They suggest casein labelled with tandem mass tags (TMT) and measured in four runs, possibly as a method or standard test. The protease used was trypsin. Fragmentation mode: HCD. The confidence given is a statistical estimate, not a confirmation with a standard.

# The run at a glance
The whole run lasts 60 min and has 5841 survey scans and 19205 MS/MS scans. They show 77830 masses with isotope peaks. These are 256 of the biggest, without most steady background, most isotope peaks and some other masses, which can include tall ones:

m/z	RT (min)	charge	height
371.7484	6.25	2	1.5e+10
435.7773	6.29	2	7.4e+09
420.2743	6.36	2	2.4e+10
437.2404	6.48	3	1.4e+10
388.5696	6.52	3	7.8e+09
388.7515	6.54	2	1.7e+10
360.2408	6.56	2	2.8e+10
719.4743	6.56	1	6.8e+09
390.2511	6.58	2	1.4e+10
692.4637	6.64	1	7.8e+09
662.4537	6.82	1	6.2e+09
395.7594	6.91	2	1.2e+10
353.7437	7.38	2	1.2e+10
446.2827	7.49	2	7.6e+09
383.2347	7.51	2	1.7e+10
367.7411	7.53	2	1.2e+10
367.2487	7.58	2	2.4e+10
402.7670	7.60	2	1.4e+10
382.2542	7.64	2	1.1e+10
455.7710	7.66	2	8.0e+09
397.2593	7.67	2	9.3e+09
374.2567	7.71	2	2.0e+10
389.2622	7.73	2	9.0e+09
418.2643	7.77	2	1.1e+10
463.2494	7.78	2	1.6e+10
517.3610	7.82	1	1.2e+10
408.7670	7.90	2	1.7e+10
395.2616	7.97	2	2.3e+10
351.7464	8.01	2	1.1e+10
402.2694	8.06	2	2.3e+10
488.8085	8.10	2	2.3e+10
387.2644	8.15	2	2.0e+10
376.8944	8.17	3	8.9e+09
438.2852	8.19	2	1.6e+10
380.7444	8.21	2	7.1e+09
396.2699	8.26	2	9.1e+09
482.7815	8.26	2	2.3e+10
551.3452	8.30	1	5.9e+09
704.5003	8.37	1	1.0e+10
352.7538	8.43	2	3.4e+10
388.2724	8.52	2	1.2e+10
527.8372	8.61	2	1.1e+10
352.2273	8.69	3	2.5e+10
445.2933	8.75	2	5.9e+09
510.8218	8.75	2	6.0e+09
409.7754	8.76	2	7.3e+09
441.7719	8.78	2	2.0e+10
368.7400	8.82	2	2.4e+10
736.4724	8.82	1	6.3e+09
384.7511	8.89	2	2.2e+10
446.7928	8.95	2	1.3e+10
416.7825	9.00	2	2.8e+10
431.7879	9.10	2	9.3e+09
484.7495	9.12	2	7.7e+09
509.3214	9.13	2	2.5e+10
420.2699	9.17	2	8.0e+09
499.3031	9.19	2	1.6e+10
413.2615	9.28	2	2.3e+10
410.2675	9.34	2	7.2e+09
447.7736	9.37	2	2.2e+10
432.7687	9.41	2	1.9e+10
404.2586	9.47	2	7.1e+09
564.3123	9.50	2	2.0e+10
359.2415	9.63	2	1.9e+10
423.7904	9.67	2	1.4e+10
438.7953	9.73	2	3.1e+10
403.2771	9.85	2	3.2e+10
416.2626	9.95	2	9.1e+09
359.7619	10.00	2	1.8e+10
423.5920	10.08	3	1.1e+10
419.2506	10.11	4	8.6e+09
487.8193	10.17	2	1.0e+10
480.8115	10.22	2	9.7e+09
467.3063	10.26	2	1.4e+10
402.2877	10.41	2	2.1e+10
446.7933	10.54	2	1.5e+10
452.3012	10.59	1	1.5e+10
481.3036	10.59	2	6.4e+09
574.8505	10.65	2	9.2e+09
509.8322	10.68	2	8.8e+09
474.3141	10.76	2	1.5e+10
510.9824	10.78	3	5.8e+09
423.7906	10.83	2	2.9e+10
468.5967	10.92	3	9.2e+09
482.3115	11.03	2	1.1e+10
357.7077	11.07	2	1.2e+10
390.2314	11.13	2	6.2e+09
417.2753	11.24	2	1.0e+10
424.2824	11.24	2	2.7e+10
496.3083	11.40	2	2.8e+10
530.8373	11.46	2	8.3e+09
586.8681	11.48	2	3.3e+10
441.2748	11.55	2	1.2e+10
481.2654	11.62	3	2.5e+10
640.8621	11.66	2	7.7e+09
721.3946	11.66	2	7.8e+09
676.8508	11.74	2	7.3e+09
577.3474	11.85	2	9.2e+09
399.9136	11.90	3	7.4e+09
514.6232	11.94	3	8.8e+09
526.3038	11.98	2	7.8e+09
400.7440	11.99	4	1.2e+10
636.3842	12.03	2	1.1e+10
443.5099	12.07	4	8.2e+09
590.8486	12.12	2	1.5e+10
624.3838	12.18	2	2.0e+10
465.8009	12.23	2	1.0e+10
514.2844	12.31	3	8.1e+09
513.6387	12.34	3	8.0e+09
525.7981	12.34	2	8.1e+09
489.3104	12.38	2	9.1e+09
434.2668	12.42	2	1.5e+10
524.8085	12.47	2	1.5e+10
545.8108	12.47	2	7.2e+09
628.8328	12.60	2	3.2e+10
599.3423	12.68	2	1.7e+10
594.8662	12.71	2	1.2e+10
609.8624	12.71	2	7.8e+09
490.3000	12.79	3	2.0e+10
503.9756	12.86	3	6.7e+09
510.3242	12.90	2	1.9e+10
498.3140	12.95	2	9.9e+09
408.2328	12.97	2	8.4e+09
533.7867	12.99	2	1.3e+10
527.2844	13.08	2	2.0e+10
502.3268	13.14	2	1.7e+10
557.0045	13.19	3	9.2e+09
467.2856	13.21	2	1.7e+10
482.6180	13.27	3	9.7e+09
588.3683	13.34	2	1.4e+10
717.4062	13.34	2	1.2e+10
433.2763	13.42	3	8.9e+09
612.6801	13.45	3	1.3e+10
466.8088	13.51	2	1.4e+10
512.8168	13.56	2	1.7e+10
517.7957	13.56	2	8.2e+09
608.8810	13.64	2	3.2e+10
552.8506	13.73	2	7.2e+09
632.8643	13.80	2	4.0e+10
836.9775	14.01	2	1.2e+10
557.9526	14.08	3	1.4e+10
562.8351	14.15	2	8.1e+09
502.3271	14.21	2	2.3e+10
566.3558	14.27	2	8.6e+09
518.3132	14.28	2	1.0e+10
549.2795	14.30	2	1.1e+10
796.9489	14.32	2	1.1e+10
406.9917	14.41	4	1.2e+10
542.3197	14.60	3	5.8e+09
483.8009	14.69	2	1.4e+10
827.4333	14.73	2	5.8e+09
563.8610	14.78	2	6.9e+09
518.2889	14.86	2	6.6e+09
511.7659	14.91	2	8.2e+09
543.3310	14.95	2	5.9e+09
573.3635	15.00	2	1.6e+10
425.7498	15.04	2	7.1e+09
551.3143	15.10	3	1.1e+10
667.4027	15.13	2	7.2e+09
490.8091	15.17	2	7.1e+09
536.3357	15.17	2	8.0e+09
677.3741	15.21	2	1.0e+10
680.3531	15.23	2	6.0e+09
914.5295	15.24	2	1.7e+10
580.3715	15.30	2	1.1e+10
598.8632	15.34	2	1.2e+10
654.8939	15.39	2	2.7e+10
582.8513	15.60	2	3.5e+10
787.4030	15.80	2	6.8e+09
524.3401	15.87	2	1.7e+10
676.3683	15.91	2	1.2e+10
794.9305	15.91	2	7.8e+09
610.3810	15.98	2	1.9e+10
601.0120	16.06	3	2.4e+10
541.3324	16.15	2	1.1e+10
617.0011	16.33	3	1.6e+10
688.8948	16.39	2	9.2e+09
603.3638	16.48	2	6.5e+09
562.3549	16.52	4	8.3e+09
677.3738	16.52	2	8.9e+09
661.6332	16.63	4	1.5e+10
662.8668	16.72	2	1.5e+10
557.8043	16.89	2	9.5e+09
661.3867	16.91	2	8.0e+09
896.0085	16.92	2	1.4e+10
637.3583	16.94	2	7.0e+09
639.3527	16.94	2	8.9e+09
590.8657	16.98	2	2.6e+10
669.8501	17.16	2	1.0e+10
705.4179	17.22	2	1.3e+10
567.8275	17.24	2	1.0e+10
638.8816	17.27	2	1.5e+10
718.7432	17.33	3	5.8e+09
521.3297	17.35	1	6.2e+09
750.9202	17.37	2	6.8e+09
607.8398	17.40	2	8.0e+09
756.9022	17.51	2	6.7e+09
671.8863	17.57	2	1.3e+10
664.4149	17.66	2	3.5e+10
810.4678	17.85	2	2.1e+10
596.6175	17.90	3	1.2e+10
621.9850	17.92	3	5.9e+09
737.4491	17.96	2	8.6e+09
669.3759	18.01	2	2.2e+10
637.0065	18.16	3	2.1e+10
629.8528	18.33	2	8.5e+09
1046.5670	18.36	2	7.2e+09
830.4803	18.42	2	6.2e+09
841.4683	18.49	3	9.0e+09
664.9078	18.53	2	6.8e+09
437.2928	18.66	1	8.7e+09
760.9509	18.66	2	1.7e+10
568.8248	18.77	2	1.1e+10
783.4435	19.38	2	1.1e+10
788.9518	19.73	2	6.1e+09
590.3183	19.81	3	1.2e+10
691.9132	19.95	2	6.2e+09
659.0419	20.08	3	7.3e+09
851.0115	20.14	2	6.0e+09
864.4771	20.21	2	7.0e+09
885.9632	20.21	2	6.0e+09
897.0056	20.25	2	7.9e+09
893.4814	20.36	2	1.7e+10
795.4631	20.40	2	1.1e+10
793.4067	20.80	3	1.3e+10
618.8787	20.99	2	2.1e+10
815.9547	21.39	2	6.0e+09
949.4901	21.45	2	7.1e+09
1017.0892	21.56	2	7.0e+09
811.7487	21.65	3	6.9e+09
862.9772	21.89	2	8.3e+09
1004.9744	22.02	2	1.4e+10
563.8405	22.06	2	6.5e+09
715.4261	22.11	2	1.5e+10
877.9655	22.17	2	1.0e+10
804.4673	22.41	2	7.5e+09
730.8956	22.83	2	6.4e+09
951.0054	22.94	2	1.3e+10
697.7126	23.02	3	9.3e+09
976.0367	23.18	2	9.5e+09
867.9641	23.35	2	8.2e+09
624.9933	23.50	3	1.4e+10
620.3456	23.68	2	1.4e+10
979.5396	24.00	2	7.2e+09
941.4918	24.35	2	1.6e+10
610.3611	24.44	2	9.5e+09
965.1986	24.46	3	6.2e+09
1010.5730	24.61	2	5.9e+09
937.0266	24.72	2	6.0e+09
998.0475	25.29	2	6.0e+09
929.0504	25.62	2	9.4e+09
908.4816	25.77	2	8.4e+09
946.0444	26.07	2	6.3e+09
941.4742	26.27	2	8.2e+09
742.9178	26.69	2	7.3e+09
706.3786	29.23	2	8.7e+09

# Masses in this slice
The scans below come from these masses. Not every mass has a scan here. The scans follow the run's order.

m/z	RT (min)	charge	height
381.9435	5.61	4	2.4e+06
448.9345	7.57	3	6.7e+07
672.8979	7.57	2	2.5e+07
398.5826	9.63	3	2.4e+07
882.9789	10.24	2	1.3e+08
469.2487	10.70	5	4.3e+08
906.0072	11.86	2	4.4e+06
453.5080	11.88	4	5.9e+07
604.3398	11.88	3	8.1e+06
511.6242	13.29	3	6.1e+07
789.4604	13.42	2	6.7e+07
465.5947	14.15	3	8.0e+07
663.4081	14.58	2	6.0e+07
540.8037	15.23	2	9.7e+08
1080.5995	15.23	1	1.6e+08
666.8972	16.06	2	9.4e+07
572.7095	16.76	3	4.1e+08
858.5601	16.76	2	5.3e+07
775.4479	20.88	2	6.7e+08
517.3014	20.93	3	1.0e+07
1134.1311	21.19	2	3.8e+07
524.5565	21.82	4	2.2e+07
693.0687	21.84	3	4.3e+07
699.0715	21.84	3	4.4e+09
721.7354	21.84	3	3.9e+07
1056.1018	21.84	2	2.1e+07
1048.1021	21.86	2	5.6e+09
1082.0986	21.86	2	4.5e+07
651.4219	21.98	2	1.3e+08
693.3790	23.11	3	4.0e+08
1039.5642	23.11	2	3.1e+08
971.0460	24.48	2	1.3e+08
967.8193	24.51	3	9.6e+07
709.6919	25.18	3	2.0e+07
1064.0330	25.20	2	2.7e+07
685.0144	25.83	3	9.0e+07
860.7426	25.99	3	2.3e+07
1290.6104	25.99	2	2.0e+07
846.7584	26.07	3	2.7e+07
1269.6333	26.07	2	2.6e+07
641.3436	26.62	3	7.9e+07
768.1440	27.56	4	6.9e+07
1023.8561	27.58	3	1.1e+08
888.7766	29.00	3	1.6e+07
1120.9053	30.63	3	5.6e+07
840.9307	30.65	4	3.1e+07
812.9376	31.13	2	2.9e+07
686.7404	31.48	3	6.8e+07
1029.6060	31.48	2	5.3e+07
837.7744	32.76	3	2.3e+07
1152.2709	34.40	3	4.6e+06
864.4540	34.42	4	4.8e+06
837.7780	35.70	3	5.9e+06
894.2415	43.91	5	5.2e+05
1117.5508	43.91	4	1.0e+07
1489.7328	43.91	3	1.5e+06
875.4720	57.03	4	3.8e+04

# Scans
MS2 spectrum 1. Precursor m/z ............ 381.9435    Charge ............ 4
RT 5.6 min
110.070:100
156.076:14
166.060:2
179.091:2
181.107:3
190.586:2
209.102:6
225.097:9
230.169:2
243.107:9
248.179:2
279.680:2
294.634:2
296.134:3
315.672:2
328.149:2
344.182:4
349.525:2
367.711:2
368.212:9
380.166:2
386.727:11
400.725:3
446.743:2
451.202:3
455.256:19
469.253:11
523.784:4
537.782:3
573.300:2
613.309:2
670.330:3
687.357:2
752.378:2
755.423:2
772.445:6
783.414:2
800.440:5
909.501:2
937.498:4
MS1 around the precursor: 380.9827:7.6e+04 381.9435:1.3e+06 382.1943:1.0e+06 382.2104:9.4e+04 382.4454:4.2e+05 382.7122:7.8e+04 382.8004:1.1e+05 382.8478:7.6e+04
Proposed sequence: [TMT6plex]-ERDGLHHAHSH (0.99)
Ions assigned: 156.076 (y1), 243.107 (y2), 380.166 (y3), 190.586 (y3²⁺), 451.202 (y4), 294.634 (y5²⁺), 315.672 (b3²⁺), 687.357 (b4), 344.182 (b4²⁺), 800.440 (b5), 400.725 (b5²⁺), 937.498 (b6), 469.253 (b6²⁺), 537.782 (b7²⁺), 573.300 (b8²⁺), 225.097 (y2-H2O), 613.309 (b3-NH3), 670.330 (b4-NH3), 783.414 (b5-NH3), 772.445 (a5), 909.501 (a6), 181.107 (int. HA-CO), 209.102 (int. HA), 296.134 (int. AHS), 110.070 (H immonium), 230.169 (tag ion)

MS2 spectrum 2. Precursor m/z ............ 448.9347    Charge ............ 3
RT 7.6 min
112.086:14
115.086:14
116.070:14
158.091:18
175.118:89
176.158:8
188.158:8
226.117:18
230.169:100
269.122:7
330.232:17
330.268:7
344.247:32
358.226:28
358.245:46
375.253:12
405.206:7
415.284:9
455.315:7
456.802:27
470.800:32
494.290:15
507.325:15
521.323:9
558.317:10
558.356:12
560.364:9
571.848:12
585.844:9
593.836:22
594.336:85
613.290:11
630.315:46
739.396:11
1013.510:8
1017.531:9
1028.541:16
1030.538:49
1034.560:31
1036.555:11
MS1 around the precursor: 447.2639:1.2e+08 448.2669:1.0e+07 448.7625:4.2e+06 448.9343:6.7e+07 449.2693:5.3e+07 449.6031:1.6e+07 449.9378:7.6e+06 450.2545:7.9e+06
Proposed sequence: [TMT6plex]-QK[TMT6plex]PQTER (0.99)
Ions assigned: 175.118 (y1), 405.206 (y3), 630.315 (y5), 494.290 (y6²⁺), 358.226 (b1), 358.245 (b2²⁺), 470.800 (b4²⁺), 521.323 (b5²⁺), 585.844 (b6²⁺), 158.091 (y1-NH3), 613.290 (y5-NH3), 330.232 (a1), 112.086 (R-NH3 immonium), 230.169 (tag ion)

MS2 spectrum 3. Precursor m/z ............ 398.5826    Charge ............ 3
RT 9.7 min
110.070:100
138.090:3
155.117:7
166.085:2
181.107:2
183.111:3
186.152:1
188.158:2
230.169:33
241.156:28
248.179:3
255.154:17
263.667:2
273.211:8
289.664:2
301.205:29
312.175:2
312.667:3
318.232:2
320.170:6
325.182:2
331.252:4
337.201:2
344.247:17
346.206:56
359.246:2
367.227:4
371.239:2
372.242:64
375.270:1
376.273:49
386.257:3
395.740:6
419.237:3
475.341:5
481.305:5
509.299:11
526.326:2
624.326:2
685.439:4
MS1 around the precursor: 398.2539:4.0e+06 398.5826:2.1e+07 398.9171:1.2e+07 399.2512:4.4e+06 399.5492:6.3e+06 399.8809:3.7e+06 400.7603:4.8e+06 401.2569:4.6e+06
Proposed sequence: [TMT6plex]-AAHN[Ammonia-loss]LVK[TMT6plex] (0.50); alternatively other (0.50)
Ions assigned: 376.273 (y1), 475.341 (y2), 685.439 (y4), 301.205 (b1), 372.242 (b2), 509.299 (b3), 255.154 (b3²⁺), 359.246 (y1-NH3), 273.211 (a1), 344.247 (a2), 481.305 (a3), 110.070 (H immonium), 230.169 (tag ion)

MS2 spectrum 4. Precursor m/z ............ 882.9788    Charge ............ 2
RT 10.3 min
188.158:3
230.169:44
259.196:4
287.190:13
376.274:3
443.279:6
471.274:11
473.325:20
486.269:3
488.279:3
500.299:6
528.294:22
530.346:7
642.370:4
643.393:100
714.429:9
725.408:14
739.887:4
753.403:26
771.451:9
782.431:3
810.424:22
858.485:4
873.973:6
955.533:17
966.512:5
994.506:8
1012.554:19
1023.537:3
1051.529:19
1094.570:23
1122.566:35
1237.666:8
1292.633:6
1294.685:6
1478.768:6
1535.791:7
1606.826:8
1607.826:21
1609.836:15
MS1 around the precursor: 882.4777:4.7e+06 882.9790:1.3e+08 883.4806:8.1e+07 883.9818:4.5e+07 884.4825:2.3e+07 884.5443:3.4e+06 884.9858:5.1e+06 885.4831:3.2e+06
Proposed sequence: [TMT6plex]-GPSGPQGPSGAP[Oxidation]GPK[TMT6plex] (0.90)
Ions assigned: 376.274 (y1), 473.325 (y2), 530.346 (y3), 643.393 (y4), 714.429 (y5), 771.451 (y6), 858.485 (y7), 955.533 (y8), 1012.554 (y9), 1237.666 (y11), 1294.685 (y12), 1478.768 (y14), 739.887 (y14²⁺), 287.190 (b1), 471.274 (b3), 528.294 (b4), 753.403 (b6), 810.424 (b7), 994.506 (b9), 1051.529 (b10), 1122.566 (b11), 1292.633 (b13), 259.196 (a1), 443.279 (a3), 500.299 (a4), 725.408 (a6), 782.431 (a7), 966.512 (a9), 1023.537 (a10), 1094.570 (a11), 873.973 (parent-H2O²⁺), 230.169 (tag ion)

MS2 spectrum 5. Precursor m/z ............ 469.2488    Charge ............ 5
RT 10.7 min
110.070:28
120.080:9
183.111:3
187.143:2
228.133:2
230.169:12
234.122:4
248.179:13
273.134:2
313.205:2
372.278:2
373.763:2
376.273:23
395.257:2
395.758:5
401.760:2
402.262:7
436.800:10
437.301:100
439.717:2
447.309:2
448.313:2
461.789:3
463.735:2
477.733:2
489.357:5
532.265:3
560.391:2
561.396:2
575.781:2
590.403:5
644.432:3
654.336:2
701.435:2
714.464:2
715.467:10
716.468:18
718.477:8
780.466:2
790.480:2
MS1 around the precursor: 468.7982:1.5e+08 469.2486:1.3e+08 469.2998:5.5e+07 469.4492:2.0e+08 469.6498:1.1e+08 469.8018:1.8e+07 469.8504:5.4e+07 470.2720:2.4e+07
Proposed sequence: unassigned

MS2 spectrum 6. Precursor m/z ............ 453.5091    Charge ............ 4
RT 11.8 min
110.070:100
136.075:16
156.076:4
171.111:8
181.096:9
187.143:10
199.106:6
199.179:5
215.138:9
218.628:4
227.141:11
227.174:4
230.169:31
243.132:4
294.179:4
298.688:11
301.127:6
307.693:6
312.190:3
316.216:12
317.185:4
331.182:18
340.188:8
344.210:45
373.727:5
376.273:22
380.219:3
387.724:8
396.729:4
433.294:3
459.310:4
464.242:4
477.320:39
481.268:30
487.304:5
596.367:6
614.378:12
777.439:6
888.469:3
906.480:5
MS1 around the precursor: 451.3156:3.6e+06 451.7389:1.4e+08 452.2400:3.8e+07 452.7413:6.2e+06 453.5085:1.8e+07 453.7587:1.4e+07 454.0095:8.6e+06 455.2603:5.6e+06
Proposed sequence: [TMT6plex]-NHPTLIEYHTK[TMT6plex] (0.99)
Ions assigned: 376.273 (y1), 477.320 (y2), 614.378 (y3), 307.693 (y3²⁺), 777.439 (y4), 906.480 (y5), 344.210 (b1), 481.268 (b2), 340.188 (b4²⁺), 396.729 (b5²⁺), 459.310 (y2-H2O), 596.367 (y3-H2O), 298.688 (y3-H2O²⁺), 380.219 (y4-H2O²⁺), 888.469 (y5-H2O), 464.242 (b2-NH3), 331.182 (b4-H2O²⁺), 387.724 (b5-H2O²⁺), 316.216 (a1), 171.111 (int. PT-CO), 181.096 (int. PT-H2O), 187.143 (int. TL-CO), 199.106 (int. PT), 199.179 (int. LI-CO), 215.138 (int. TL), 227.174 (int. LI), 243.132 (int. IE), 294.179 (int. PTL-H2O), 301.127 (int. YH), 312.190 (int. PTL), 110.070 (H immonium), 136.075 (Y immonium), 230.169 (tag ion)

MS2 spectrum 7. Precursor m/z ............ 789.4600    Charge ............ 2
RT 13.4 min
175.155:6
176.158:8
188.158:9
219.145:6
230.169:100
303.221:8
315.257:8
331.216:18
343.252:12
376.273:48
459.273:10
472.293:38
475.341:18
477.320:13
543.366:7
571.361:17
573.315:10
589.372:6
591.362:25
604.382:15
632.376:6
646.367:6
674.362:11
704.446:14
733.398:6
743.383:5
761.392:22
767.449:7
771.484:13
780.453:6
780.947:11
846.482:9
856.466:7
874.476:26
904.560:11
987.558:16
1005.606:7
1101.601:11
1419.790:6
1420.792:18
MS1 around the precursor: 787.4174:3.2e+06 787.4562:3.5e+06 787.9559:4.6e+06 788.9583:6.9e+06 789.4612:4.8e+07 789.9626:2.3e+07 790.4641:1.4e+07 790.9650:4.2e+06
Proposed sequence: [TMT6plex]-TQNTSLINTK[TMT6plex] (0.99)
Ions assigned: 376.273 (y1), 477.320 (y2), 591.362 (y3), 704.446 (y4), 904.560 (y6), 1005.606 (y7), 331.216 (b1), 459.273 (b2), 573.315 (b3), 674.362 (b4), 761.392 (b5), 874.476 (b6), 987.558 (b7), 1101.601 (b8), 743.383 (b5-H2O), 856.466 (b6-H2O), 303.221 (a1), 646.367 (a4), 733.398 (a5), 846.482 (a6), 780.453 (parent-H2O²⁺), 780.947 (parent-NH3²⁺), 230.169 (tag ion)

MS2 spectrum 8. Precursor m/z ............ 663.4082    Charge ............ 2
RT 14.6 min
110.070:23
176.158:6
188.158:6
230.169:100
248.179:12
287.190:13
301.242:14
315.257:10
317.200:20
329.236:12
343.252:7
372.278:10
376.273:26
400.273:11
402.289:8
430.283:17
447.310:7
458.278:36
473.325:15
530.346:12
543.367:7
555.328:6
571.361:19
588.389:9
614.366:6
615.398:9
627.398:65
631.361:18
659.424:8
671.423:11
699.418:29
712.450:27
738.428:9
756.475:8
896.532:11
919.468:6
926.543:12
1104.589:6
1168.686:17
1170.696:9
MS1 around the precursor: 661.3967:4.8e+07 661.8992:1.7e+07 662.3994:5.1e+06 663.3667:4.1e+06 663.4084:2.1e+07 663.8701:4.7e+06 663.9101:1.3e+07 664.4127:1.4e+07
Proposed sequence: [TMT6plex]-VELQPGPK[TMT6plex] (0.99)
Ions assigned: 376.273 (y1), 473.325 (y2), 530.346 (y3), 627.398 (y4), 329.236 (b1), 458.278 (b2), 571.361 (b3), 699.418 (b4), 738.428 (y5-NH3), 301.242 (a1), 430.283 (a2), 543.367 (a3), 671.423 (a4), 230.169 (tag ion)

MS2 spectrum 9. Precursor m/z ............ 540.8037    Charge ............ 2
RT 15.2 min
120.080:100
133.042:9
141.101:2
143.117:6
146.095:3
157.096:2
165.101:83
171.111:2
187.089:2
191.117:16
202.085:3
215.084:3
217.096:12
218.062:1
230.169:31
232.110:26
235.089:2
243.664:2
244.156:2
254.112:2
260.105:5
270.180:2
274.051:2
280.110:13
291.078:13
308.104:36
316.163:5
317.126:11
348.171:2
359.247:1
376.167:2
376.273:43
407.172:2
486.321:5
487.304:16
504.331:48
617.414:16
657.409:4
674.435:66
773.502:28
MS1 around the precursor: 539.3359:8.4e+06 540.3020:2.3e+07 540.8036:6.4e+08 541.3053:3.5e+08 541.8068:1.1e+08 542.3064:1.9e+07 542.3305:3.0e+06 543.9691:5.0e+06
Proposed sequence: FC[Carbamidomethyl]VGLQK[TMT6plex] (0.99)
Ions assigned: 376.273 (y1), 504.331 (y2), 617.414 (y3), 674.435 (y4), 773.502 (y5), 308.104 (b2), 407.172 (b3), 359.247 (y1-NH3), 486.321 (y2-H2O), 487.304 (y2-NH3), 657.409 (y4-NH3), 280.110 (a2), 143.117 (int. GL-CO), 157.096 (int. VG), 171.111 (int. GL), 232.110 (int. C[Carbamidomethyl]V-CO), 260.105 (int. C[Carbamidomethyl]V), 270.180 (int. VGL), 317.126 (int. C[Carbamidomethyl]VG), 120.080 (F immonium), 133.042 (C(cam) immonium), 230.169 (tag ion)

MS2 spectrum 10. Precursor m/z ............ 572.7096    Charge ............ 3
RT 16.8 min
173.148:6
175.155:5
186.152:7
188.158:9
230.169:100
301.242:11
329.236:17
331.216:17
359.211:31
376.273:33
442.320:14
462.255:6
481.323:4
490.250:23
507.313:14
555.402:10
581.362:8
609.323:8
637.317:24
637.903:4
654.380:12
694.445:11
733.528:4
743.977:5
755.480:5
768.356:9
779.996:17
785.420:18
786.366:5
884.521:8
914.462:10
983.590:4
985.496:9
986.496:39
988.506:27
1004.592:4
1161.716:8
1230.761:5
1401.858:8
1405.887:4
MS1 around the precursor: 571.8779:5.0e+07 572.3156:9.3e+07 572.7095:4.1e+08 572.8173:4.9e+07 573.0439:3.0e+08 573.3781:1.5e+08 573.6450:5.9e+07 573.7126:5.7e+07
Proposed sequence: [TMT6plex]-VLIAEEVK[TMT6plex]K[TMT6plex] (0.99)
Ions assigned: 376.273 (y1), 733.528 (y2), 481.323 (y4²⁺), 1161.716 (y6), 581.362 (y6²⁺), 637.903 (y7²⁺), 694.445 (y8²⁺), 329.236 (b1), 442.320 (b2), 555.402 (b3), 755.480 (b5), 884.521 (b6), 983.590 (b7), 301.242 (a1), 230.169 (tag ion)

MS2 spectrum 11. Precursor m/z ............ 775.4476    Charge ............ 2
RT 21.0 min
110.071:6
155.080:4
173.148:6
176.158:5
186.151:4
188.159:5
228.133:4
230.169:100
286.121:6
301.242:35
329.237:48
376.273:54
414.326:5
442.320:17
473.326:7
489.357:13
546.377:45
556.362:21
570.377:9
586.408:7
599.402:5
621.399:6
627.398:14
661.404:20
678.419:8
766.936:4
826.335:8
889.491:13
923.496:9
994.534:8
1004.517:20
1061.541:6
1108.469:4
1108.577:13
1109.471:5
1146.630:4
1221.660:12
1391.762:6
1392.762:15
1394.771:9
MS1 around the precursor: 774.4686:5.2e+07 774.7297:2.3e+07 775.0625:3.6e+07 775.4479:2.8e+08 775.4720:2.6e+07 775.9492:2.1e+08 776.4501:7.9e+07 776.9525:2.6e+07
Proposed sequence: [TMT6plex]-VINAFDDGLK[TMT6plex] (0.99)
Ions assigned: 376.273 (y1), 489.357 (y2), 546.377 (y3), 661.404 (y4), 923.496 (y6), 994.534 (y7), 1108.577 (y8), 1221.660 (y9), 329.237 (b1), 442.320 (b2), 556.362 (b3), 627.398 (b4), 889.491 (b6), 1004.517 (b7), 1061.541 (b8), 301.242 (a1), 414.326 (a2), 599.402 (a4), 766.936 (parent-NH3²⁺), 228.133 (int. IN), 230.169 (tag ion)

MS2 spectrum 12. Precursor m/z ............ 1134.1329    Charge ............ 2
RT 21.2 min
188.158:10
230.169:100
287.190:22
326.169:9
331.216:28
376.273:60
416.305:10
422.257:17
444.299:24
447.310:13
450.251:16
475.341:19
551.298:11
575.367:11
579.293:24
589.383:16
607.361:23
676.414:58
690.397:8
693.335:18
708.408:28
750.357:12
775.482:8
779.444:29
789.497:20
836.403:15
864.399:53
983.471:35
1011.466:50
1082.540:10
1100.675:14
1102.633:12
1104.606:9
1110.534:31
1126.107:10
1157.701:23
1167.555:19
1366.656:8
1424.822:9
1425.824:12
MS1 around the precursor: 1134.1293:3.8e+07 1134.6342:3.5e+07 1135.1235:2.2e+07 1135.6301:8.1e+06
Proposed sequence: [TMT6plex]-TIYTAPLDM[Oxidation]LQVTQAK[TMT6plex] (0.50); alternatively [TMT6plex]-TIYTAPLDM[Oxidation]IQVTQAK[TMT6plex] (0.50)
Mass alone cannot separate the I and L versions.
Ions assigned (first sequence): 376.273 (y1), 447.310 (y2), 575.367 (y3), 676.414 (y4), 775.482 (y5), 331.216 (b1), 444.299 (b2), 607.361 (b3), 708.408 (b4), 779.444 (b5), 1104.606 (b8), 1424.822 (y11-CH4SO), 690.397 (b4-H2O), 416.305 (a2), 326.169 (int. PLD), 230.169 (tag ion), 1425.824 (y11-CH4SO M+1)

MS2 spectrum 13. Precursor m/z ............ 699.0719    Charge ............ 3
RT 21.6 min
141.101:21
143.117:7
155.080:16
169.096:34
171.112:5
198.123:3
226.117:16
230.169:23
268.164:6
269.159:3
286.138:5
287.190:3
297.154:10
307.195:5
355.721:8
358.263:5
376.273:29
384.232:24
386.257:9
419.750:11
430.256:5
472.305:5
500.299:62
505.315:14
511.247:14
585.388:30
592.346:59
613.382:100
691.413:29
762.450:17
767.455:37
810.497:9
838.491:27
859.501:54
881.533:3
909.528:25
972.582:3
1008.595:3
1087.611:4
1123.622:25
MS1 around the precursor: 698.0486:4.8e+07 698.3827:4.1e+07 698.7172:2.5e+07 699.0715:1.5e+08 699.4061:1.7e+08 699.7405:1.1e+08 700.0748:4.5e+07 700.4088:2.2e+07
Proposed sequence: [TMT6plex]-GVNLPGAAVDLPAVSEK[TMT6plex] (0.99)
Ions assigned: 376.273 (y1), 505.315 (y2), 592.346 (y3), 691.413 (y4), 762.450 (y5), 859.501 (y6), 430.256 (y6²⁺), 972.582 (y7), 1087.611 (y8), 287.190 (b1), 386.257 (b2), 500.299 (b3), 613.382 (b4), 767.455 (b6), 838.491 (b7), 909.528 (b8), 1008.595 (b9), 1123.622 (b10), 358.263 (a2), 472.305 (a3), 585.388 (a4), 810.497 (a7), 881.533 (a8), 141.101 (int. PA-CO), 143.117 (int. AV-CO), 155.080 (int. PG), 169.096 (int. PA), 171.112 (int. AV), 226.117 (int. PGA), 268.164 (int. LPG), 286.138 (int. AVD), 297.154 (int. PGAA), 511.247 (int. PGAAVD), 230.169 (tag ion)

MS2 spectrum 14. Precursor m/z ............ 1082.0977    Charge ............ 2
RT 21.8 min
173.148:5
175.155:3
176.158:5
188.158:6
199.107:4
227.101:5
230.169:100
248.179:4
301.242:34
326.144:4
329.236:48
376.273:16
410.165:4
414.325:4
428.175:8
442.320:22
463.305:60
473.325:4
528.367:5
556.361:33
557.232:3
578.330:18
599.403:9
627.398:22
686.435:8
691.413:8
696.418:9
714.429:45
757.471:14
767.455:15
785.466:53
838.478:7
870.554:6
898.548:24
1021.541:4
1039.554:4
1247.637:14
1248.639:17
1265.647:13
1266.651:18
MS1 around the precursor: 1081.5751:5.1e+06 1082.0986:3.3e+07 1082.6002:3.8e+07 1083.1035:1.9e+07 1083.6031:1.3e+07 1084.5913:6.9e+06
Proposed sequence: [TMT6plex]-VLNASAIPEGQYIDSK[TMT6plex] (0.99)
Ions assigned: 376.273 (y1), 463.305 (y2), 578.330 (y3), 691.413 (y4), 1039.554 (y7), 1265.647 (y9), 329.236 (b1), 442.320 (b2), 556.361 (b3), 627.398 (b4), 714.429 (b5), 785.466 (b6), 898.548 (b7), 1021.541 (y7-H2O), 1247.637 (y9-H2O), 696.418 (b5-H2O), 767.455 (b6-H2O), 301.242 (a1), 414.325 (a2), 528.367 (a3), 599.403 (a4), 686.435 (a5), 757.471 (a6), 870.554 (a7), 199.107 (int. PE-CO), 227.101 (int. PE), 230.169 (tag ion), 1248.639 (y9-H2O M+1), 1266.651 (y9 M+1)

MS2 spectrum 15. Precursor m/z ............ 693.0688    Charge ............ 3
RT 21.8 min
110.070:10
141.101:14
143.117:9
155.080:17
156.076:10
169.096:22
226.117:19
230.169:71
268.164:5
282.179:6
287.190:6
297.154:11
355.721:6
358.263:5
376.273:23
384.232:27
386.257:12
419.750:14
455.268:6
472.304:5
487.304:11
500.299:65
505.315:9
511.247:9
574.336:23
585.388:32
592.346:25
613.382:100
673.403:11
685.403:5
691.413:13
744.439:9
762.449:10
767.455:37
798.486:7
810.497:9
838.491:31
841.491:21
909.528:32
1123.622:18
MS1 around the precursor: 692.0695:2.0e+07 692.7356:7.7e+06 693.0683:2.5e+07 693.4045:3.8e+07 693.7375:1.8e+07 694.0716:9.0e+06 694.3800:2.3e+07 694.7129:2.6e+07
Proposed sequence: not identified

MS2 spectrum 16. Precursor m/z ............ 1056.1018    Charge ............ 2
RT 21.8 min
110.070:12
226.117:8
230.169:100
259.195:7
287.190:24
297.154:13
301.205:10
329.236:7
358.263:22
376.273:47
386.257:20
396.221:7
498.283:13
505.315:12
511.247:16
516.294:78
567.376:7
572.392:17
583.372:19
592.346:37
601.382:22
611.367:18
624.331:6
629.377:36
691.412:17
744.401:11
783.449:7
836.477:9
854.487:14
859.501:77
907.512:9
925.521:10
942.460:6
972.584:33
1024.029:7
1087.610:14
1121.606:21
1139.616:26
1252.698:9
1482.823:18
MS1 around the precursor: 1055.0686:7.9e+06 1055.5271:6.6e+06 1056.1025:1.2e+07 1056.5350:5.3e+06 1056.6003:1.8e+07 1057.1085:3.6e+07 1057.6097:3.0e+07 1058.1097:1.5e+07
Proposed sequence: not identified

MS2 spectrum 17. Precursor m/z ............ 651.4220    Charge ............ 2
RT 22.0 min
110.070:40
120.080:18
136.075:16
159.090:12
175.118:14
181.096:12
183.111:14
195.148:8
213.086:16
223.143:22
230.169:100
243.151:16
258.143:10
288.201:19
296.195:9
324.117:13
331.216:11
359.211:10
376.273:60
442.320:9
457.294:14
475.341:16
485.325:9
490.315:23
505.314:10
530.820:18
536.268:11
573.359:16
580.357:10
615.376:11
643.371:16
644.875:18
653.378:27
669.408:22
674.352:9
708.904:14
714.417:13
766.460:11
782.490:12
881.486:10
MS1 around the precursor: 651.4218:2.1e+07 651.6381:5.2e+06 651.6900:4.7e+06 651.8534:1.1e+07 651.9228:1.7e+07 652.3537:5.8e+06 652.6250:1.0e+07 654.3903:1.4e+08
Proposed sequence: [TMT6plex]-ELLEIVK[TMT6plex] (0.65); alternatively other (0.35)
Ions assigned: 376.273 (y1), 475.341 (y2), 359.211 (b1), 714.417 (b4), 331.216 (a1), 230.169 (tag ion)

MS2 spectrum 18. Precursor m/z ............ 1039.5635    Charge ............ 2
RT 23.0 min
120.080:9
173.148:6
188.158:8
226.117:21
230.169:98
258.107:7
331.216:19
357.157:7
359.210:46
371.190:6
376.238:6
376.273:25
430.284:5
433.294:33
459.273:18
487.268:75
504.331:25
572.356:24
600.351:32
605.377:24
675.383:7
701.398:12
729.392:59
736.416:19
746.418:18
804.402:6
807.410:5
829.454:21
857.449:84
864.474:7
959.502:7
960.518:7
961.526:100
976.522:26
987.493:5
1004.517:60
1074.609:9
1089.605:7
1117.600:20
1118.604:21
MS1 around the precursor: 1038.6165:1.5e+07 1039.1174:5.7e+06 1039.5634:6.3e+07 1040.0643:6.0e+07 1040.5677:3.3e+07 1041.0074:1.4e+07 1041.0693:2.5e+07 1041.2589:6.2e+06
Proposed sequence: [TMT6plex]-EQIEQFIPQMTAGK[TMT6plex] (0.99)
Ions assigned: 376.273 (y1), 433.294 (y2), 504.331 (y3), 605.377 (y4), 736.416 (y5), 864.474 (y6), 961.526 (y7), 1074.609 (y8), 359.210 (b1), 487.268 (b2), 600.351 (b3), 729.392 (b4), 857.449 (b5), 1004.517 (b6), 1117.600 (b7), 987.493 (b6-NH3), 331.216 (a1), 459.273 (a2), 572.356 (a3), 701.398 (a4), 829.454 (a5), 976.522 (a6), 1089.605 (a7), 226.117 (int. PQ), 258.107 (int. EQ), 357.157 (int. PQM), 371.190 (int. QIE), 120.080 (F immonium), 230.169 (tag ion), 1118.604 (b7 M+1)

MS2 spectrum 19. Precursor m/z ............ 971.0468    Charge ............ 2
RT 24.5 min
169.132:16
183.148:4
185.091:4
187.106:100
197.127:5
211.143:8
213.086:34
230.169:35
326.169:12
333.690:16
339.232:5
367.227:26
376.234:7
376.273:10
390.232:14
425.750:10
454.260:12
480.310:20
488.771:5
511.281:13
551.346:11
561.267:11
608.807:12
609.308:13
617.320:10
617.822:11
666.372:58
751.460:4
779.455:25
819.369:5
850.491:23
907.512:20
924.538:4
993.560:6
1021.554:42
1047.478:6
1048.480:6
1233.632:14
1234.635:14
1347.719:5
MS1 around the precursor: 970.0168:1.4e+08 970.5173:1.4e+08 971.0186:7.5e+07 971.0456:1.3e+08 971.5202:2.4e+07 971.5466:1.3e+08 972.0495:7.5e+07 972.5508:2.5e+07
Proposed sequence: [TMT6plex]-HIADLAGNPDLVLPVPA (0.99)
Ions assigned: 187.106 (y2), 367.227 (b1), 480.310 (b2), 551.346 (b3), 666.372 (b4), 779.455 (b5), 850.491 (b6), 907.512 (b7), 1021.554 (b8), 511.281 (b8²⁺), 1233.632 (b10), 617.320 (b10²⁺), 608.807 (b10-NH3²⁺), 339.232 (a1), 751.460 (a5), 993.560 (a8), 169.132 (int. PV-CO), 183.148 (int. LP-CO), 185.091 (int. PD-CO), 197.127 (int. PV), 211.143 (int. LP), 213.086 (int. PD), 326.169 (int. PDL), 230.169 (tag ion), 609.308 (b10-NH3²⁺ M+1), 617.822 (b10²⁺ M+1), 1234.635 (b10 M+1)

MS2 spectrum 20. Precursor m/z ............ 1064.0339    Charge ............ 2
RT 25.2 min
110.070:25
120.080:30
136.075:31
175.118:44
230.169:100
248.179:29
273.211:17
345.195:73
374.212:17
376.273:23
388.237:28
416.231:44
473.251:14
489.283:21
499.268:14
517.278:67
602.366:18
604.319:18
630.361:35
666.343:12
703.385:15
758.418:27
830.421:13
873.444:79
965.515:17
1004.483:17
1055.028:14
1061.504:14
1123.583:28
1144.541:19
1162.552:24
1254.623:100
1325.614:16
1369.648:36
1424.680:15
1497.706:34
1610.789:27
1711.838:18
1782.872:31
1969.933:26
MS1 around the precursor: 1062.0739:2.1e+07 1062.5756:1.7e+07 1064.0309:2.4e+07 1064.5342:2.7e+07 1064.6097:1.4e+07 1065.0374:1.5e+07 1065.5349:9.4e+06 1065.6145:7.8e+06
Proposed sequence: [TMT6plex]-DATLQDMGTYVVMVGAAR (0.99)
Ions assigned: 175.118 (y1), 374.212 (y4), 604.319 (y6), 703.385 (y7), 965.515 (y9), 1123.583 (y11), 1254.623 (y12), 1369.648 (y13), 1497.706 (y14), 1610.789 (y15), 1711.838 (y16), 1782.872 (y17), 345.195 (b1), 416.231 (b2), 517.278 (b3), 630.361 (b4), 758.418 (b5), 873.444 (b6), 1004.483 (b7), 1061.504 (b8), 1162.552 (b9), 1325.614 (b10), 1424.680 (b11), 499.268 (b3-H2O), 1144.541 (b9-H2O), 388.237 (a2), 489.283 (a3), 602.366 (a4), 1055.028 (parent-H2O²⁺), 136.075 (Y immonium), 230.169 (tag ion)

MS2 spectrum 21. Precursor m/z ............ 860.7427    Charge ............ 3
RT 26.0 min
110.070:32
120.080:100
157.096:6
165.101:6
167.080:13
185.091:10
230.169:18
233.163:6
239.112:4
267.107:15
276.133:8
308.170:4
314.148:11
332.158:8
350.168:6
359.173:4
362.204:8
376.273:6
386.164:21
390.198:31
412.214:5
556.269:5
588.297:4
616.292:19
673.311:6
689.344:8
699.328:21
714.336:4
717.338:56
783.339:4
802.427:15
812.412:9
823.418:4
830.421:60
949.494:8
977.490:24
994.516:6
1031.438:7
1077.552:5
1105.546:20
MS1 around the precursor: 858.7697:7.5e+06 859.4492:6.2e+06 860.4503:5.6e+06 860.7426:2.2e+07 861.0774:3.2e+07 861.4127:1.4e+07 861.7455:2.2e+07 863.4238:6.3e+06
Proposed sequence: [TMT6plex]-C[Carbamidomethyl]PETLFQPSFIGMESAGIHET (0.99)
Ions assigned: 386.164 (y3), 556.269 (y5), 714.336 (y7), 1031.438 (y10), 390.198 (b1), 616.292 (b3), 717.338 (b4), 830.421 (b5), 977.490 (b6), 1105.546 (b7), 699.328 (b4-H2O), 812.412 (b5-H2O), 362.204 (a1), 588.297 (a3), 689.344 (a4), 802.427 (a5), 949.494 (a6), 1077.552 (a7), 157.096 (int. PS-CO), 167.080 (int. PS-H2O), 185.091 (int. PS), 239.112 (int. HE-CO), 267.107 (int. HE), 276.133 (int. FQ), 308.170 (int. GIH), 314.148 (int. PSF-H2O), 332.158 (int. PSF), 110.070 (H immonium), 120.080 (F immonium), 230.169 (tag ion)

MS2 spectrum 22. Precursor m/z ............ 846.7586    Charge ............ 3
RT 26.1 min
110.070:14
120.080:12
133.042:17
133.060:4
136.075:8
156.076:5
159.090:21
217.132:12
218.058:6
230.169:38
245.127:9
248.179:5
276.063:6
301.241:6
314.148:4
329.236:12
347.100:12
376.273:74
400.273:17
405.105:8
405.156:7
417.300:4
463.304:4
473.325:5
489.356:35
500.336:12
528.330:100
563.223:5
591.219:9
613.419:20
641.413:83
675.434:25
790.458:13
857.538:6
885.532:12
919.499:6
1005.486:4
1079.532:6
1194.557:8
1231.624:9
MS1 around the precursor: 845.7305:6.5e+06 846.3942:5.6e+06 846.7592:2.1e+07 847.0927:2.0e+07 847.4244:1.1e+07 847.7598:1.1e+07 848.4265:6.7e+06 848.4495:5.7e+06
Proposed sequence: [TMT6plex]-VAQIPFC[Carbamidomethyl]GEIDC[Carbamidomethyl]EDWIK[TMT6plex] (0.99)
Ions assigned: 376.273 (y1), 489.356 (y2), 675.434 (y3), 790.458 (y4), 919.499 (y5), 1079.532 (y6), 1194.557 (y7), 329.236 (b1), 400.273 (b2), 528.330 (b3), 641.413 (b4), 885.532 (b6), 1231.624 (b9), 301.241 (a1), 500.336 (a3), 613.419 (a4), 857.538 (a6), 217.132 (int. PF-CO), 218.058 (int. C[Carbamidomethyl]G), 245.127 (int. PF), 276.063 (int. DC[Carbamidomethyl]), 347.100 (int. C[Carbamidomethyl]GE), 405.105 (int. DC[Carbamidomethyl]E), 405.156 (int. PFC[Carbamidomethyl]), 591.219 (int. PFC[Carbamidomethyl]GE), 120.080 (F immonium), 133.042 (C(cam) immonium), 159.090 (W immonium), 230.169 (tag ion)

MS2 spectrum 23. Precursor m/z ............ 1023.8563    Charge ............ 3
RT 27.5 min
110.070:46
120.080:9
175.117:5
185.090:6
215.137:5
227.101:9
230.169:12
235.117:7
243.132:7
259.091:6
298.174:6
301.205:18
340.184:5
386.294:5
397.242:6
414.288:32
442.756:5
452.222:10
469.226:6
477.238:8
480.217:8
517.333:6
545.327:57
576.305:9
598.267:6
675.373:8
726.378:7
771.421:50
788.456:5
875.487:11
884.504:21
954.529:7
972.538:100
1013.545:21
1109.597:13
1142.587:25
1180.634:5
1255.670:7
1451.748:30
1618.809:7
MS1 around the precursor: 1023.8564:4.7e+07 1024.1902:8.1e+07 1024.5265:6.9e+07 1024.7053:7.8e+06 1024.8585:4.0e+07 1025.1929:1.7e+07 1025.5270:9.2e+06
Proposed sequence: [TMT6plex]-ALMPELEELTFDPSSAHPSLVVSASGR (0.99)
Ions assigned: 175.117 (y1), 477.238 (y5), 576.305 (y6), 675.373 (y7), 788.456 (y8), 875.487 (y9), 972.538 (y10), 1109.597 (y11), 1180.634 (y12), 1451.748 (y15), 726.378 (y15²⁺), 301.205 (b1), 414.288 (b2), 545.327 (b3), 771.421 (b5), 884.504 (b6), 1013.545 (b7), 1142.587 (b8), 1255.670 (b9), 1618.809 (b12), 954.529 (y10-H2O), 386.294 (a2), 517.333 (a3), 185.090 (int. PS), 215.137 (int. LT), 227.101 (int. PE), 235.117 (int. HP), 243.132 (int. EL), 259.091 (int. EE), 298.174 (int. PSL), 340.184 (int. PEL), 397.242 (int. PSLV), 469.226 (int. PELE), 480.217 (int. PSSAH), 598.267 (int. PELEE), 110.070 (H immonium), 120.080 (F immonium), 230.169 (tag ion)

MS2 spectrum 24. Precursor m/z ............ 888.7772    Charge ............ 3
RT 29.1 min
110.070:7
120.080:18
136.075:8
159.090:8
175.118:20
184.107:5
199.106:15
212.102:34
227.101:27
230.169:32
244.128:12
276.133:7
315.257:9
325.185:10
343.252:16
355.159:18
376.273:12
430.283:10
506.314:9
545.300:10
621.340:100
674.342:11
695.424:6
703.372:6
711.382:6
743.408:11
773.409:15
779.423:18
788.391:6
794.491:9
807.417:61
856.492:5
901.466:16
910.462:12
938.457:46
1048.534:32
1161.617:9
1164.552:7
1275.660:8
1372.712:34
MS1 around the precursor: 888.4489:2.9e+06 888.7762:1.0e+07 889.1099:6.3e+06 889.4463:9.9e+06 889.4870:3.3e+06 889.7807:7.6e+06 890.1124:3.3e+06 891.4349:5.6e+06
Proposed sequence: [TMT6plex]-IYDWMPEQPNIFQVEQLER (0.99)
Ions assigned: 175.118 (y1), 545.300 (y4), 674.342 (y5), 773.409 (y6), 901.466 (y7), 1048.534 (y8), 1161.617 (y9), 1275.660 (y10), 1372.712 (y11), 343.252 (b1), 506.314 (b2), 621.340 (b3), 807.417 (b4), 938.457 (b5), 1164.552 (b7), 315.257 (a1), 779.423 (a4), 910.462 (a5), 184.107 (int. PN-CO), 199.106 (int. PE-CO), 212.102 (int. PN), 227.101 (int. PE), 276.133 (int. FQ), 325.185 (int. PNI), 355.159 (int. PEQ), 120.080 (F immonium), 136.075 (Y immonium), 159.090 (W immonium), 230.169 (tag ion)

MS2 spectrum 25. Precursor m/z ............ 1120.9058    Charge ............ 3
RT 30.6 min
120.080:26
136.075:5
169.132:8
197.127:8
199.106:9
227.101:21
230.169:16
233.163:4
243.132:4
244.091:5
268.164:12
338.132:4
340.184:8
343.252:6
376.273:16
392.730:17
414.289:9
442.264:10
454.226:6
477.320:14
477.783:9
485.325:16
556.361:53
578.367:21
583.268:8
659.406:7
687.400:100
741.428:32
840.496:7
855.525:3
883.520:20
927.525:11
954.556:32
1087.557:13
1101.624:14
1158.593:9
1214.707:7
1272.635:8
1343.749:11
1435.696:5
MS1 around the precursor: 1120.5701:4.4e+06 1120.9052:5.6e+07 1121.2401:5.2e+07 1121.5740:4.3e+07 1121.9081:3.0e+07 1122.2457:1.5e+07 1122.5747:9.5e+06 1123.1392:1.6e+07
Proposed sequence: [TMT6plex]-LAAAMPVAFLEPELNEYNAC[Carbamidomethyl]SVYTTK[TMT6plex] (0.99)
Ions assigned: 376.273 (y1), 477.320 (y2), 578.367 (y3), 741.428 (y4), 840.496 (y5), 927.525 (y6), 1087.557 (y7), 1158.593 (y8), 1272.635 (y9), 1435.696 (y10), 343.252 (b1), 414.289 (b2), 485.325 (b3), 556.361 (b4), 687.400 (b5), 883.520 (b7), 954.556 (b8), 1101.624 (b9), 1214.707 (b10), 1343.749 (b11), 659.406 (a5), 855.525 (a7), 169.132 (int. PV-CO), 197.127 (int. PV), 199.106 (int. EP-CO), 227.101 (int. EP), 243.132 (int. LE), 244.091 (int. NE), 268.164 (int. PVA), 340.184 (int. LEP), 454.226 (int. PELN), 583.268 (int. PELNE), 120.080 (F immonium), 136.075 (Y immonium), 230.169 (tag ion)

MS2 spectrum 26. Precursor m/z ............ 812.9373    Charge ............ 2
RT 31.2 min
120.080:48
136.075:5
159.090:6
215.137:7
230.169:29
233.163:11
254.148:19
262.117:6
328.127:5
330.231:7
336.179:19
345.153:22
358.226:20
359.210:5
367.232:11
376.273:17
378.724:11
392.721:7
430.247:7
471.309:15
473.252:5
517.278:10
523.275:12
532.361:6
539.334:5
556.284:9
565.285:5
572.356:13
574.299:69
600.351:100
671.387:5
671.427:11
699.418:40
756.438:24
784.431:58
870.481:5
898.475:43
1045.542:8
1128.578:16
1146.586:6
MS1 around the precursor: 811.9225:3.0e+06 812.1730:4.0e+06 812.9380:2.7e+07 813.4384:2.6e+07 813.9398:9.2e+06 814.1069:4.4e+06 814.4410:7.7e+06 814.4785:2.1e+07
Proposed sequence: [TMT6plex]-EASGPINFTVFLT (0.99)
Ions assigned: 359.210 (b1), 430.247 (b2), 517.278 (b3), 574.299 (b4), 784.431 (b6), 898.475 (b7), 1045.542 (b8), 1146.586 (b9), 215.137 (y2-H2O), 556.284 (b4-H2O), 1128.578 (b9-H2O), 756.438 (a6), 870.481 (a7), 120.080 (F immonium), 230.169 (tag ion)

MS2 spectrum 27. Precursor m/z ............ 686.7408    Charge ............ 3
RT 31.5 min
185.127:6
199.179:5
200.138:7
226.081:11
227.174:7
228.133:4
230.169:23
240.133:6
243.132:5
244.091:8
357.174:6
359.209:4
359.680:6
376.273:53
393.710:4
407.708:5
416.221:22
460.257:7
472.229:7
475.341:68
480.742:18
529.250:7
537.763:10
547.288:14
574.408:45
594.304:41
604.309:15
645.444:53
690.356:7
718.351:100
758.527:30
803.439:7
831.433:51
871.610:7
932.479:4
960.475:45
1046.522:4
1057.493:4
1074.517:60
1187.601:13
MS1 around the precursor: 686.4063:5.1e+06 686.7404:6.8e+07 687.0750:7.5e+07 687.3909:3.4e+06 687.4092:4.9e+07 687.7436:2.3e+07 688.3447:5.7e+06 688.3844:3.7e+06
Proposed sequence: [TMT6plex]-ETSGNLENLLLAVVK[TMT6plex] (0.99)
Ions assigned: 376.273 (y1), 475.341 (y2), 574.408 (y3), 645.444 (y4), 758.527 (y5), 871.610 (y6), 359.209 (b1), 460.257 (b2), 547.288 (b3), 604.309 (b4), 718.351 (b5), 831.433 (b6), 960.475 (b7), 1074.517 (b8), 1187.601 (b9), 1057.493 (b8-NH3), 690.356 (a5), 803.439 (a6), 932.479 (a7), 1046.522 (a8), 185.127 (int. LA), 199.179 (int. LL-CO), 200.138 (int. NL-CO), 226.081 (int. EN-H2O), 227.174 (int. LL), 228.133 (int. NL), 243.132 (int. LE), 244.091 (int. EN), 357.174 (int. NLE), 230.169 (tag ion)

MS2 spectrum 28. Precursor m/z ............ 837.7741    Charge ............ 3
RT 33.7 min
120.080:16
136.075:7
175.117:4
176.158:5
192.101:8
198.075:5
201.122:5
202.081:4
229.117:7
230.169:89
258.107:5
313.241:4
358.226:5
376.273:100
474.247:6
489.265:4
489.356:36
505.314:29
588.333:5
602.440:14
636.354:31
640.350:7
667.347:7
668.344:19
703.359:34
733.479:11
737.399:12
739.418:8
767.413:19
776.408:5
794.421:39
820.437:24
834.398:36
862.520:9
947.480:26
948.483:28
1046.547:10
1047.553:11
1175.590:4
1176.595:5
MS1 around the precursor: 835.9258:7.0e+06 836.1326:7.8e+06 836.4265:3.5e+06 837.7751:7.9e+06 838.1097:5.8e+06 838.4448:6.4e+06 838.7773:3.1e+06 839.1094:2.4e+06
Proposed sequence: [TMT6plex]-QMVDMLVESSSNVEMILK[TMT6plex] (0.99)
Ions assigned: 376.273 (y1), 489.356 (y2), 602.440 (y3), 733.479 (y4), 862.520 (y5), 358.226 (b1), 489.265 (b2), 588.333 (b3), 703.359 (b4), 834.398 (b5), 947.480 (b6), 1046.547 (b7), 1175.590 (b8), 201.122 (int. VE-CO), 202.081 (int. SN), 229.117 (int. VE), 230.169 (tag ion), 948.483 (b6 M+1), 1047.553 (b7 M+1), 1176.595 (b8 M+1)

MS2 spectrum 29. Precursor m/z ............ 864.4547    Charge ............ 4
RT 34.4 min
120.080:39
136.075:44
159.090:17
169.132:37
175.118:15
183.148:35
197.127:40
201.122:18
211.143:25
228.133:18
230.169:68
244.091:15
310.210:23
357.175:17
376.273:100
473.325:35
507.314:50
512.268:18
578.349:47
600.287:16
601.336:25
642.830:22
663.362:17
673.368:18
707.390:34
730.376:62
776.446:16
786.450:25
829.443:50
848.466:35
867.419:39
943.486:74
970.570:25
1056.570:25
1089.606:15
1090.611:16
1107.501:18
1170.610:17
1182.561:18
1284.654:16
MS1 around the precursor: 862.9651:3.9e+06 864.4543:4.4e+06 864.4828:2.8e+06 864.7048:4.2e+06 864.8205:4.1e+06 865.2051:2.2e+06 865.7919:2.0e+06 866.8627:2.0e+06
Proposed sequence: [TMT6plex]-ELEEVNLNNIQDIPIPVLSDLC[Carbamidomethyl]EAMK[TMT6plex] (0.99)
Ions assigned: 376.273 (y1), 507.314 (y2), 578.349 (y3), 707.390 (y4), 867.419 (y5), 1182.561 (y8), 601.336 (b3), 730.376 (b4), 829.443 (b5), 943.486 (b6), 1056.570 (b7), 1170.610 (b8), 1284.654 (b9), 169.132 (int. PV-CO), 183.148 (int. IP-CO), 197.127 (int. PV), 201.122 (int. LS), 211.143 (int. IP), 228.133 (int. NL), 244.091 (int. QD), 310.210 (int. IPV), 357.175 (int. IQD), 512.268 (int. PVLSD), 230.169 (tag ion)

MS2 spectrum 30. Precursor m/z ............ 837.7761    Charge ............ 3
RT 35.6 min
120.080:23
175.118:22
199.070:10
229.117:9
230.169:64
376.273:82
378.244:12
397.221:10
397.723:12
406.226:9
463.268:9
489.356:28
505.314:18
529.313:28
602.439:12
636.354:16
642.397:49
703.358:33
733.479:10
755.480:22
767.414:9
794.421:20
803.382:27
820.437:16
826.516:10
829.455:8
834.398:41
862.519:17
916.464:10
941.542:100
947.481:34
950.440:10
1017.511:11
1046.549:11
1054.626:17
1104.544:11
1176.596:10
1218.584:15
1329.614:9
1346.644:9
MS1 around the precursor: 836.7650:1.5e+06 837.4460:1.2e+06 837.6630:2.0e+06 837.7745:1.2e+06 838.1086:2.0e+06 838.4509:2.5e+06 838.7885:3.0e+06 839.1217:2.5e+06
Same precursor as scan 28, but 2 min later. Shared peaks include scan 28's b5, b6, b7, y1, y2, y3, y4 and y5.
Proposed sequence: [TMT6plex]-QMVDMLVESSSNVEMILK[TMT6plex] (0.99)
Ions assigned: 376.273 (y1), 489.356 (y2), 602.439 (y3), 733.479 (y4), 862.519 (y5), 703.358 (b4), 834.398 (b5), 947.481 (b6), 1046.549 (b7), 529.313 (y7-H2O²⁺), 230.169 (tag ion)
Looks chimeric with: [TMT6plex]-AVEILADIIQNSTLGEAEIER, 3+, precursor 838.45. Ions: 175.118 (y1), 642.397 (b4), 755.480 (b5), 803.382 (y7), 826.516 (b6), 916.464 (y8), 941.542 (b7), 1017.511 (y9), 1054.626 (b8), 1104.544 (y10), 1218.584 (y11), 1346.644 (y12)

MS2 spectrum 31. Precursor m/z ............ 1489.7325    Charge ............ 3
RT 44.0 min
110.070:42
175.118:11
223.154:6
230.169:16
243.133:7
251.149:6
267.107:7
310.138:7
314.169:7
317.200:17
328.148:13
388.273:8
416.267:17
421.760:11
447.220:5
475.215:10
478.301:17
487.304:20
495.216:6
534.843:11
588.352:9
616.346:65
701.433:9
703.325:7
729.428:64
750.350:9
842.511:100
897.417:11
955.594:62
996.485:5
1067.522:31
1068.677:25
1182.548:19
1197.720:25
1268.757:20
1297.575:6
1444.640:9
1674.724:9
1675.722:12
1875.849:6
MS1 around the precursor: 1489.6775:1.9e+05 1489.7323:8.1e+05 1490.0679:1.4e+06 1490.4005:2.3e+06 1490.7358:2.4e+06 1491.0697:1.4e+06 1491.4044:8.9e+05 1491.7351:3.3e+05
Proposed sequence: [TMT6plex]-SVAELLIIEAPTEFVEHLEDQTVTEFDDAVFSC[Carbamidomethyl]QLSR (0.99)
Ions assigned: 175.118 (y1), 750.350 (y6), 897.417 (y7), 996.485 (y8), 1067.522 (y9), 1182.548 (y10), 1297.575 (y11), 1444.640 (y12), 1674.724 (y14), 317.200 (b1), 416.267 (b2), 487.304 (b3), 616.346 (b4), 729.428 (b5), 842.511 (b6), 955.594 (b7), 1068.677 (b8), 1197.720 (b9), 1268.757 (b10), 388.273 (a2), 588.352 (a4), 701.433 (a5), 223.154 (int. HL-CO), 243.133 (int. EL), 251.149 (int. HL), 267.107 (int. EH), 310.138 (int. PTE-H2O), 314.169 (int. AEL), 328.148 (int. PTE), 475.215 (int. PTEF), 495.216 (int. HLED), 703.325 (int. PTEFVE), 110.070 (H immonium), 230.169 (tag ion), 1675.722 (y14 M+1)

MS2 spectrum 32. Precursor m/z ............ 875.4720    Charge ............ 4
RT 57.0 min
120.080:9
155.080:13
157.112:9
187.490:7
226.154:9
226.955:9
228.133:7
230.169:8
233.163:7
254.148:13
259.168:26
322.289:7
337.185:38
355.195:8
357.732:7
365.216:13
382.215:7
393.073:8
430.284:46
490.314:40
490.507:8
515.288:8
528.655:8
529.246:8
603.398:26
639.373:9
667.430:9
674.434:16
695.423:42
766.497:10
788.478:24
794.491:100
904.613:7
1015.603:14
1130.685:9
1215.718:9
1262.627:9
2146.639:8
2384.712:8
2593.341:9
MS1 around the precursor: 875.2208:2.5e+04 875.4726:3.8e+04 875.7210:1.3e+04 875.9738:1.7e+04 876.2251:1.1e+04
Proposed sequence: no confident match

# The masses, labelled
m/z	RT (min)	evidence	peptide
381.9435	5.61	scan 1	[TMT6plex]-ERDGLHHAHSH
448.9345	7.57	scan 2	[TMT6plex]-QK[TMT6plex]PQTER
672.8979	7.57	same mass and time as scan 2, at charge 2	[TMT6plex]-QK[TMT6plex]PQTER
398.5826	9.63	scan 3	[TMT6plex]-AAHN[Ammonia-loss]LVK[TMT6plex] (only a guess)
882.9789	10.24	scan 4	[TMT6plex]-GPSGPQGPSGAP[Oxidation]GPK[TMT6plex]
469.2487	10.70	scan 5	no label
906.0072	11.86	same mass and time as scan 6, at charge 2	[TMT6plex]-NHPTLIEYHTK[TMT6plex]
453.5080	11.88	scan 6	[TMT6plex]-NHPTLIEYHTK[TMT6plex]
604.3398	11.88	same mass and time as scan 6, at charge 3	[TMT6plex]-NHPTLIEYHTK[TMT6plex]
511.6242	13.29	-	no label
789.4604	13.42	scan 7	[TMT6plex]-TQNTSLINTK[TMT6plex]
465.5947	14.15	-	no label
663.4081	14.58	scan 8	[TMT6plex]-VELQPGPK[TMT6plex]
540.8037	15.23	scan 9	FC[Carbamidomethyl]VGLQK[TMT6plex]
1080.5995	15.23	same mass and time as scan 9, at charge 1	FC[Carbamidomethyl]VGLQK[TMT6plex]
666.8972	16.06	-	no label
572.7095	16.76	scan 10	[TMT6plex]-VLIAEEVK[TMT6plex]K[TMT6plex]
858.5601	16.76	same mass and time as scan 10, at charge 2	[TMT6plex]-VLIAEEVK[TMT6plex]K[TMT6plex]
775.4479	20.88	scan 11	[TMT6plex]-VINAFDDGLK[TMT6plex]
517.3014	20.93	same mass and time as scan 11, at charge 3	[TMT6plex]-VINAFDDGLK[TMT6plex]
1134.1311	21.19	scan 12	[TMT6plex]-TIYTAPLDM[Oxidation]LQVTQAK[TMT6plex] (I or L uncertain)
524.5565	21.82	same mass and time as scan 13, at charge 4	[TMT6plex]-GVNLPGAAVDLPAVSEK[TMT6plex]
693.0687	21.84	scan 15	no label
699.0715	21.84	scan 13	[TMT6plex]-GVNLPGAAVDLPAVSEK[TMT6plex]
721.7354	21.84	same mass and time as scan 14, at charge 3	[TMT6plex]-VLNASAIPEGQYIDSK[TMT6plex]
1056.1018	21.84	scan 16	no label
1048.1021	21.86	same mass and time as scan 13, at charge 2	[TMT6plex]-GVNLPGAAVDLPAVSEK[TMT6plex]
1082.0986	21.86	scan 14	[TMT6plex]-VLNASAIPEGQYIDSK[TMT6plex]
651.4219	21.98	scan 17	[TMT6plex]-ELLEIVK[TMT6plex] (uncertain)
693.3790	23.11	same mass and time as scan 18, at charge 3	[TMT6plex]-EQIEQFIPQMTAGK[TMT6plex]
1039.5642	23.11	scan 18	[TMT6plex]-EQIEQFIPQMTAGK[TMT6plex]
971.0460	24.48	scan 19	[TMT6plex]-HIADLAGNPDLVLPVPA
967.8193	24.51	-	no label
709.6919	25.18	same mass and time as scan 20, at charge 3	[TMT6plex]-DATLQDMGTYVVMVGAAR
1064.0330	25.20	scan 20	[TMT6plex]-DATLQDMGTYVVMVGAAR
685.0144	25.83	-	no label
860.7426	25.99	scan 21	[TMT6plex]-C[Carbamidomethyl]PETLFQPSFIGMESAGIHET
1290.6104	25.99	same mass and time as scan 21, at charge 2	[TMT6plex]-C[Carbamidomethyl]PETLFQPSFIGMESAGIHET
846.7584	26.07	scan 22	[TMT6plex]-VAQIPFC[Carbamidomethyl]GEIDC[Carbamidomethyl]EDWIK[TMT6plex]
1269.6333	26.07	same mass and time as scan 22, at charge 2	[TMT6plex]-VAQIPFC[Carbamidomethyl]GEIDC[Carbamidomethyl]EDWIK[TMT6plex]
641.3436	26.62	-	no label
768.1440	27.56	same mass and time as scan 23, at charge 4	[TMT6plex]-ALMPELEELTFDPSSAHPSLVVSASGR
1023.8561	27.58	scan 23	[TMT6plex]-ALMPELEELTFDPSSAHPSLVVSASGR
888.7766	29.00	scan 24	[TMT6plex]-IYDWMPEQPNIFQVEQLER
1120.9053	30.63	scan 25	[TMT6plex]-LAAAMPVAFLEPELNEYNAC[Carbamidomethyl]SVYTTK[TMT6plex]
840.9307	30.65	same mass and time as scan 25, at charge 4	[TMT6plex]-LAAAMPVAFLEPELNEYNAC[Carbamidomethyl]SVYTTK[TMT6plex]
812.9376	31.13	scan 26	[TMT6plex]-EASGPINFTVFLT
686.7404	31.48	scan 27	[TMT6plex]-ETSGNLENLLLAVVK[TMT6plex]
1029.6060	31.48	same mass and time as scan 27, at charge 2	[TMT6plex]-ETSGNLENLLLAVVK[TMT6plex]
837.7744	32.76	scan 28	[TMT6plex]-QMVDMLVESSSNVEMILK[TMT6plex]
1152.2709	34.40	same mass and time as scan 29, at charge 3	[TMT6plex]-ELEEVNLNNIQDIPIPVLSDLC[Carbamidomethyl]EAMK[TMT6plex]
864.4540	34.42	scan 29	[TMT6plex]-ELEEVNLNNIQDIPIPVLSDLC[Carbamidomethyl]EAMK[TMT6plex]
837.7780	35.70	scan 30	[TMT6plex]-QMVDMLVESSSNVEMILK[TMT6plex]
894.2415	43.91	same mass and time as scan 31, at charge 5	[TMT6plex]-SVAELLIIEAPTEFVEHLEDQTVTEFDDAVFSC[Carbamidomethyl]QLSR
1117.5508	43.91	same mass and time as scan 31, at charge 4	[TMT6plex]-SVAELLIIEAPTEFVEHLEDQTVTEFDDAVFSC[Carbamidomethyl]QLSR
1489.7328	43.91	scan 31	[TMT6plex]-SVAELLIIEAPTEFVEHLEDQTVTEFDDAVFSC[Carbamidomethyl]QLSR
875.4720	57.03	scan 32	no label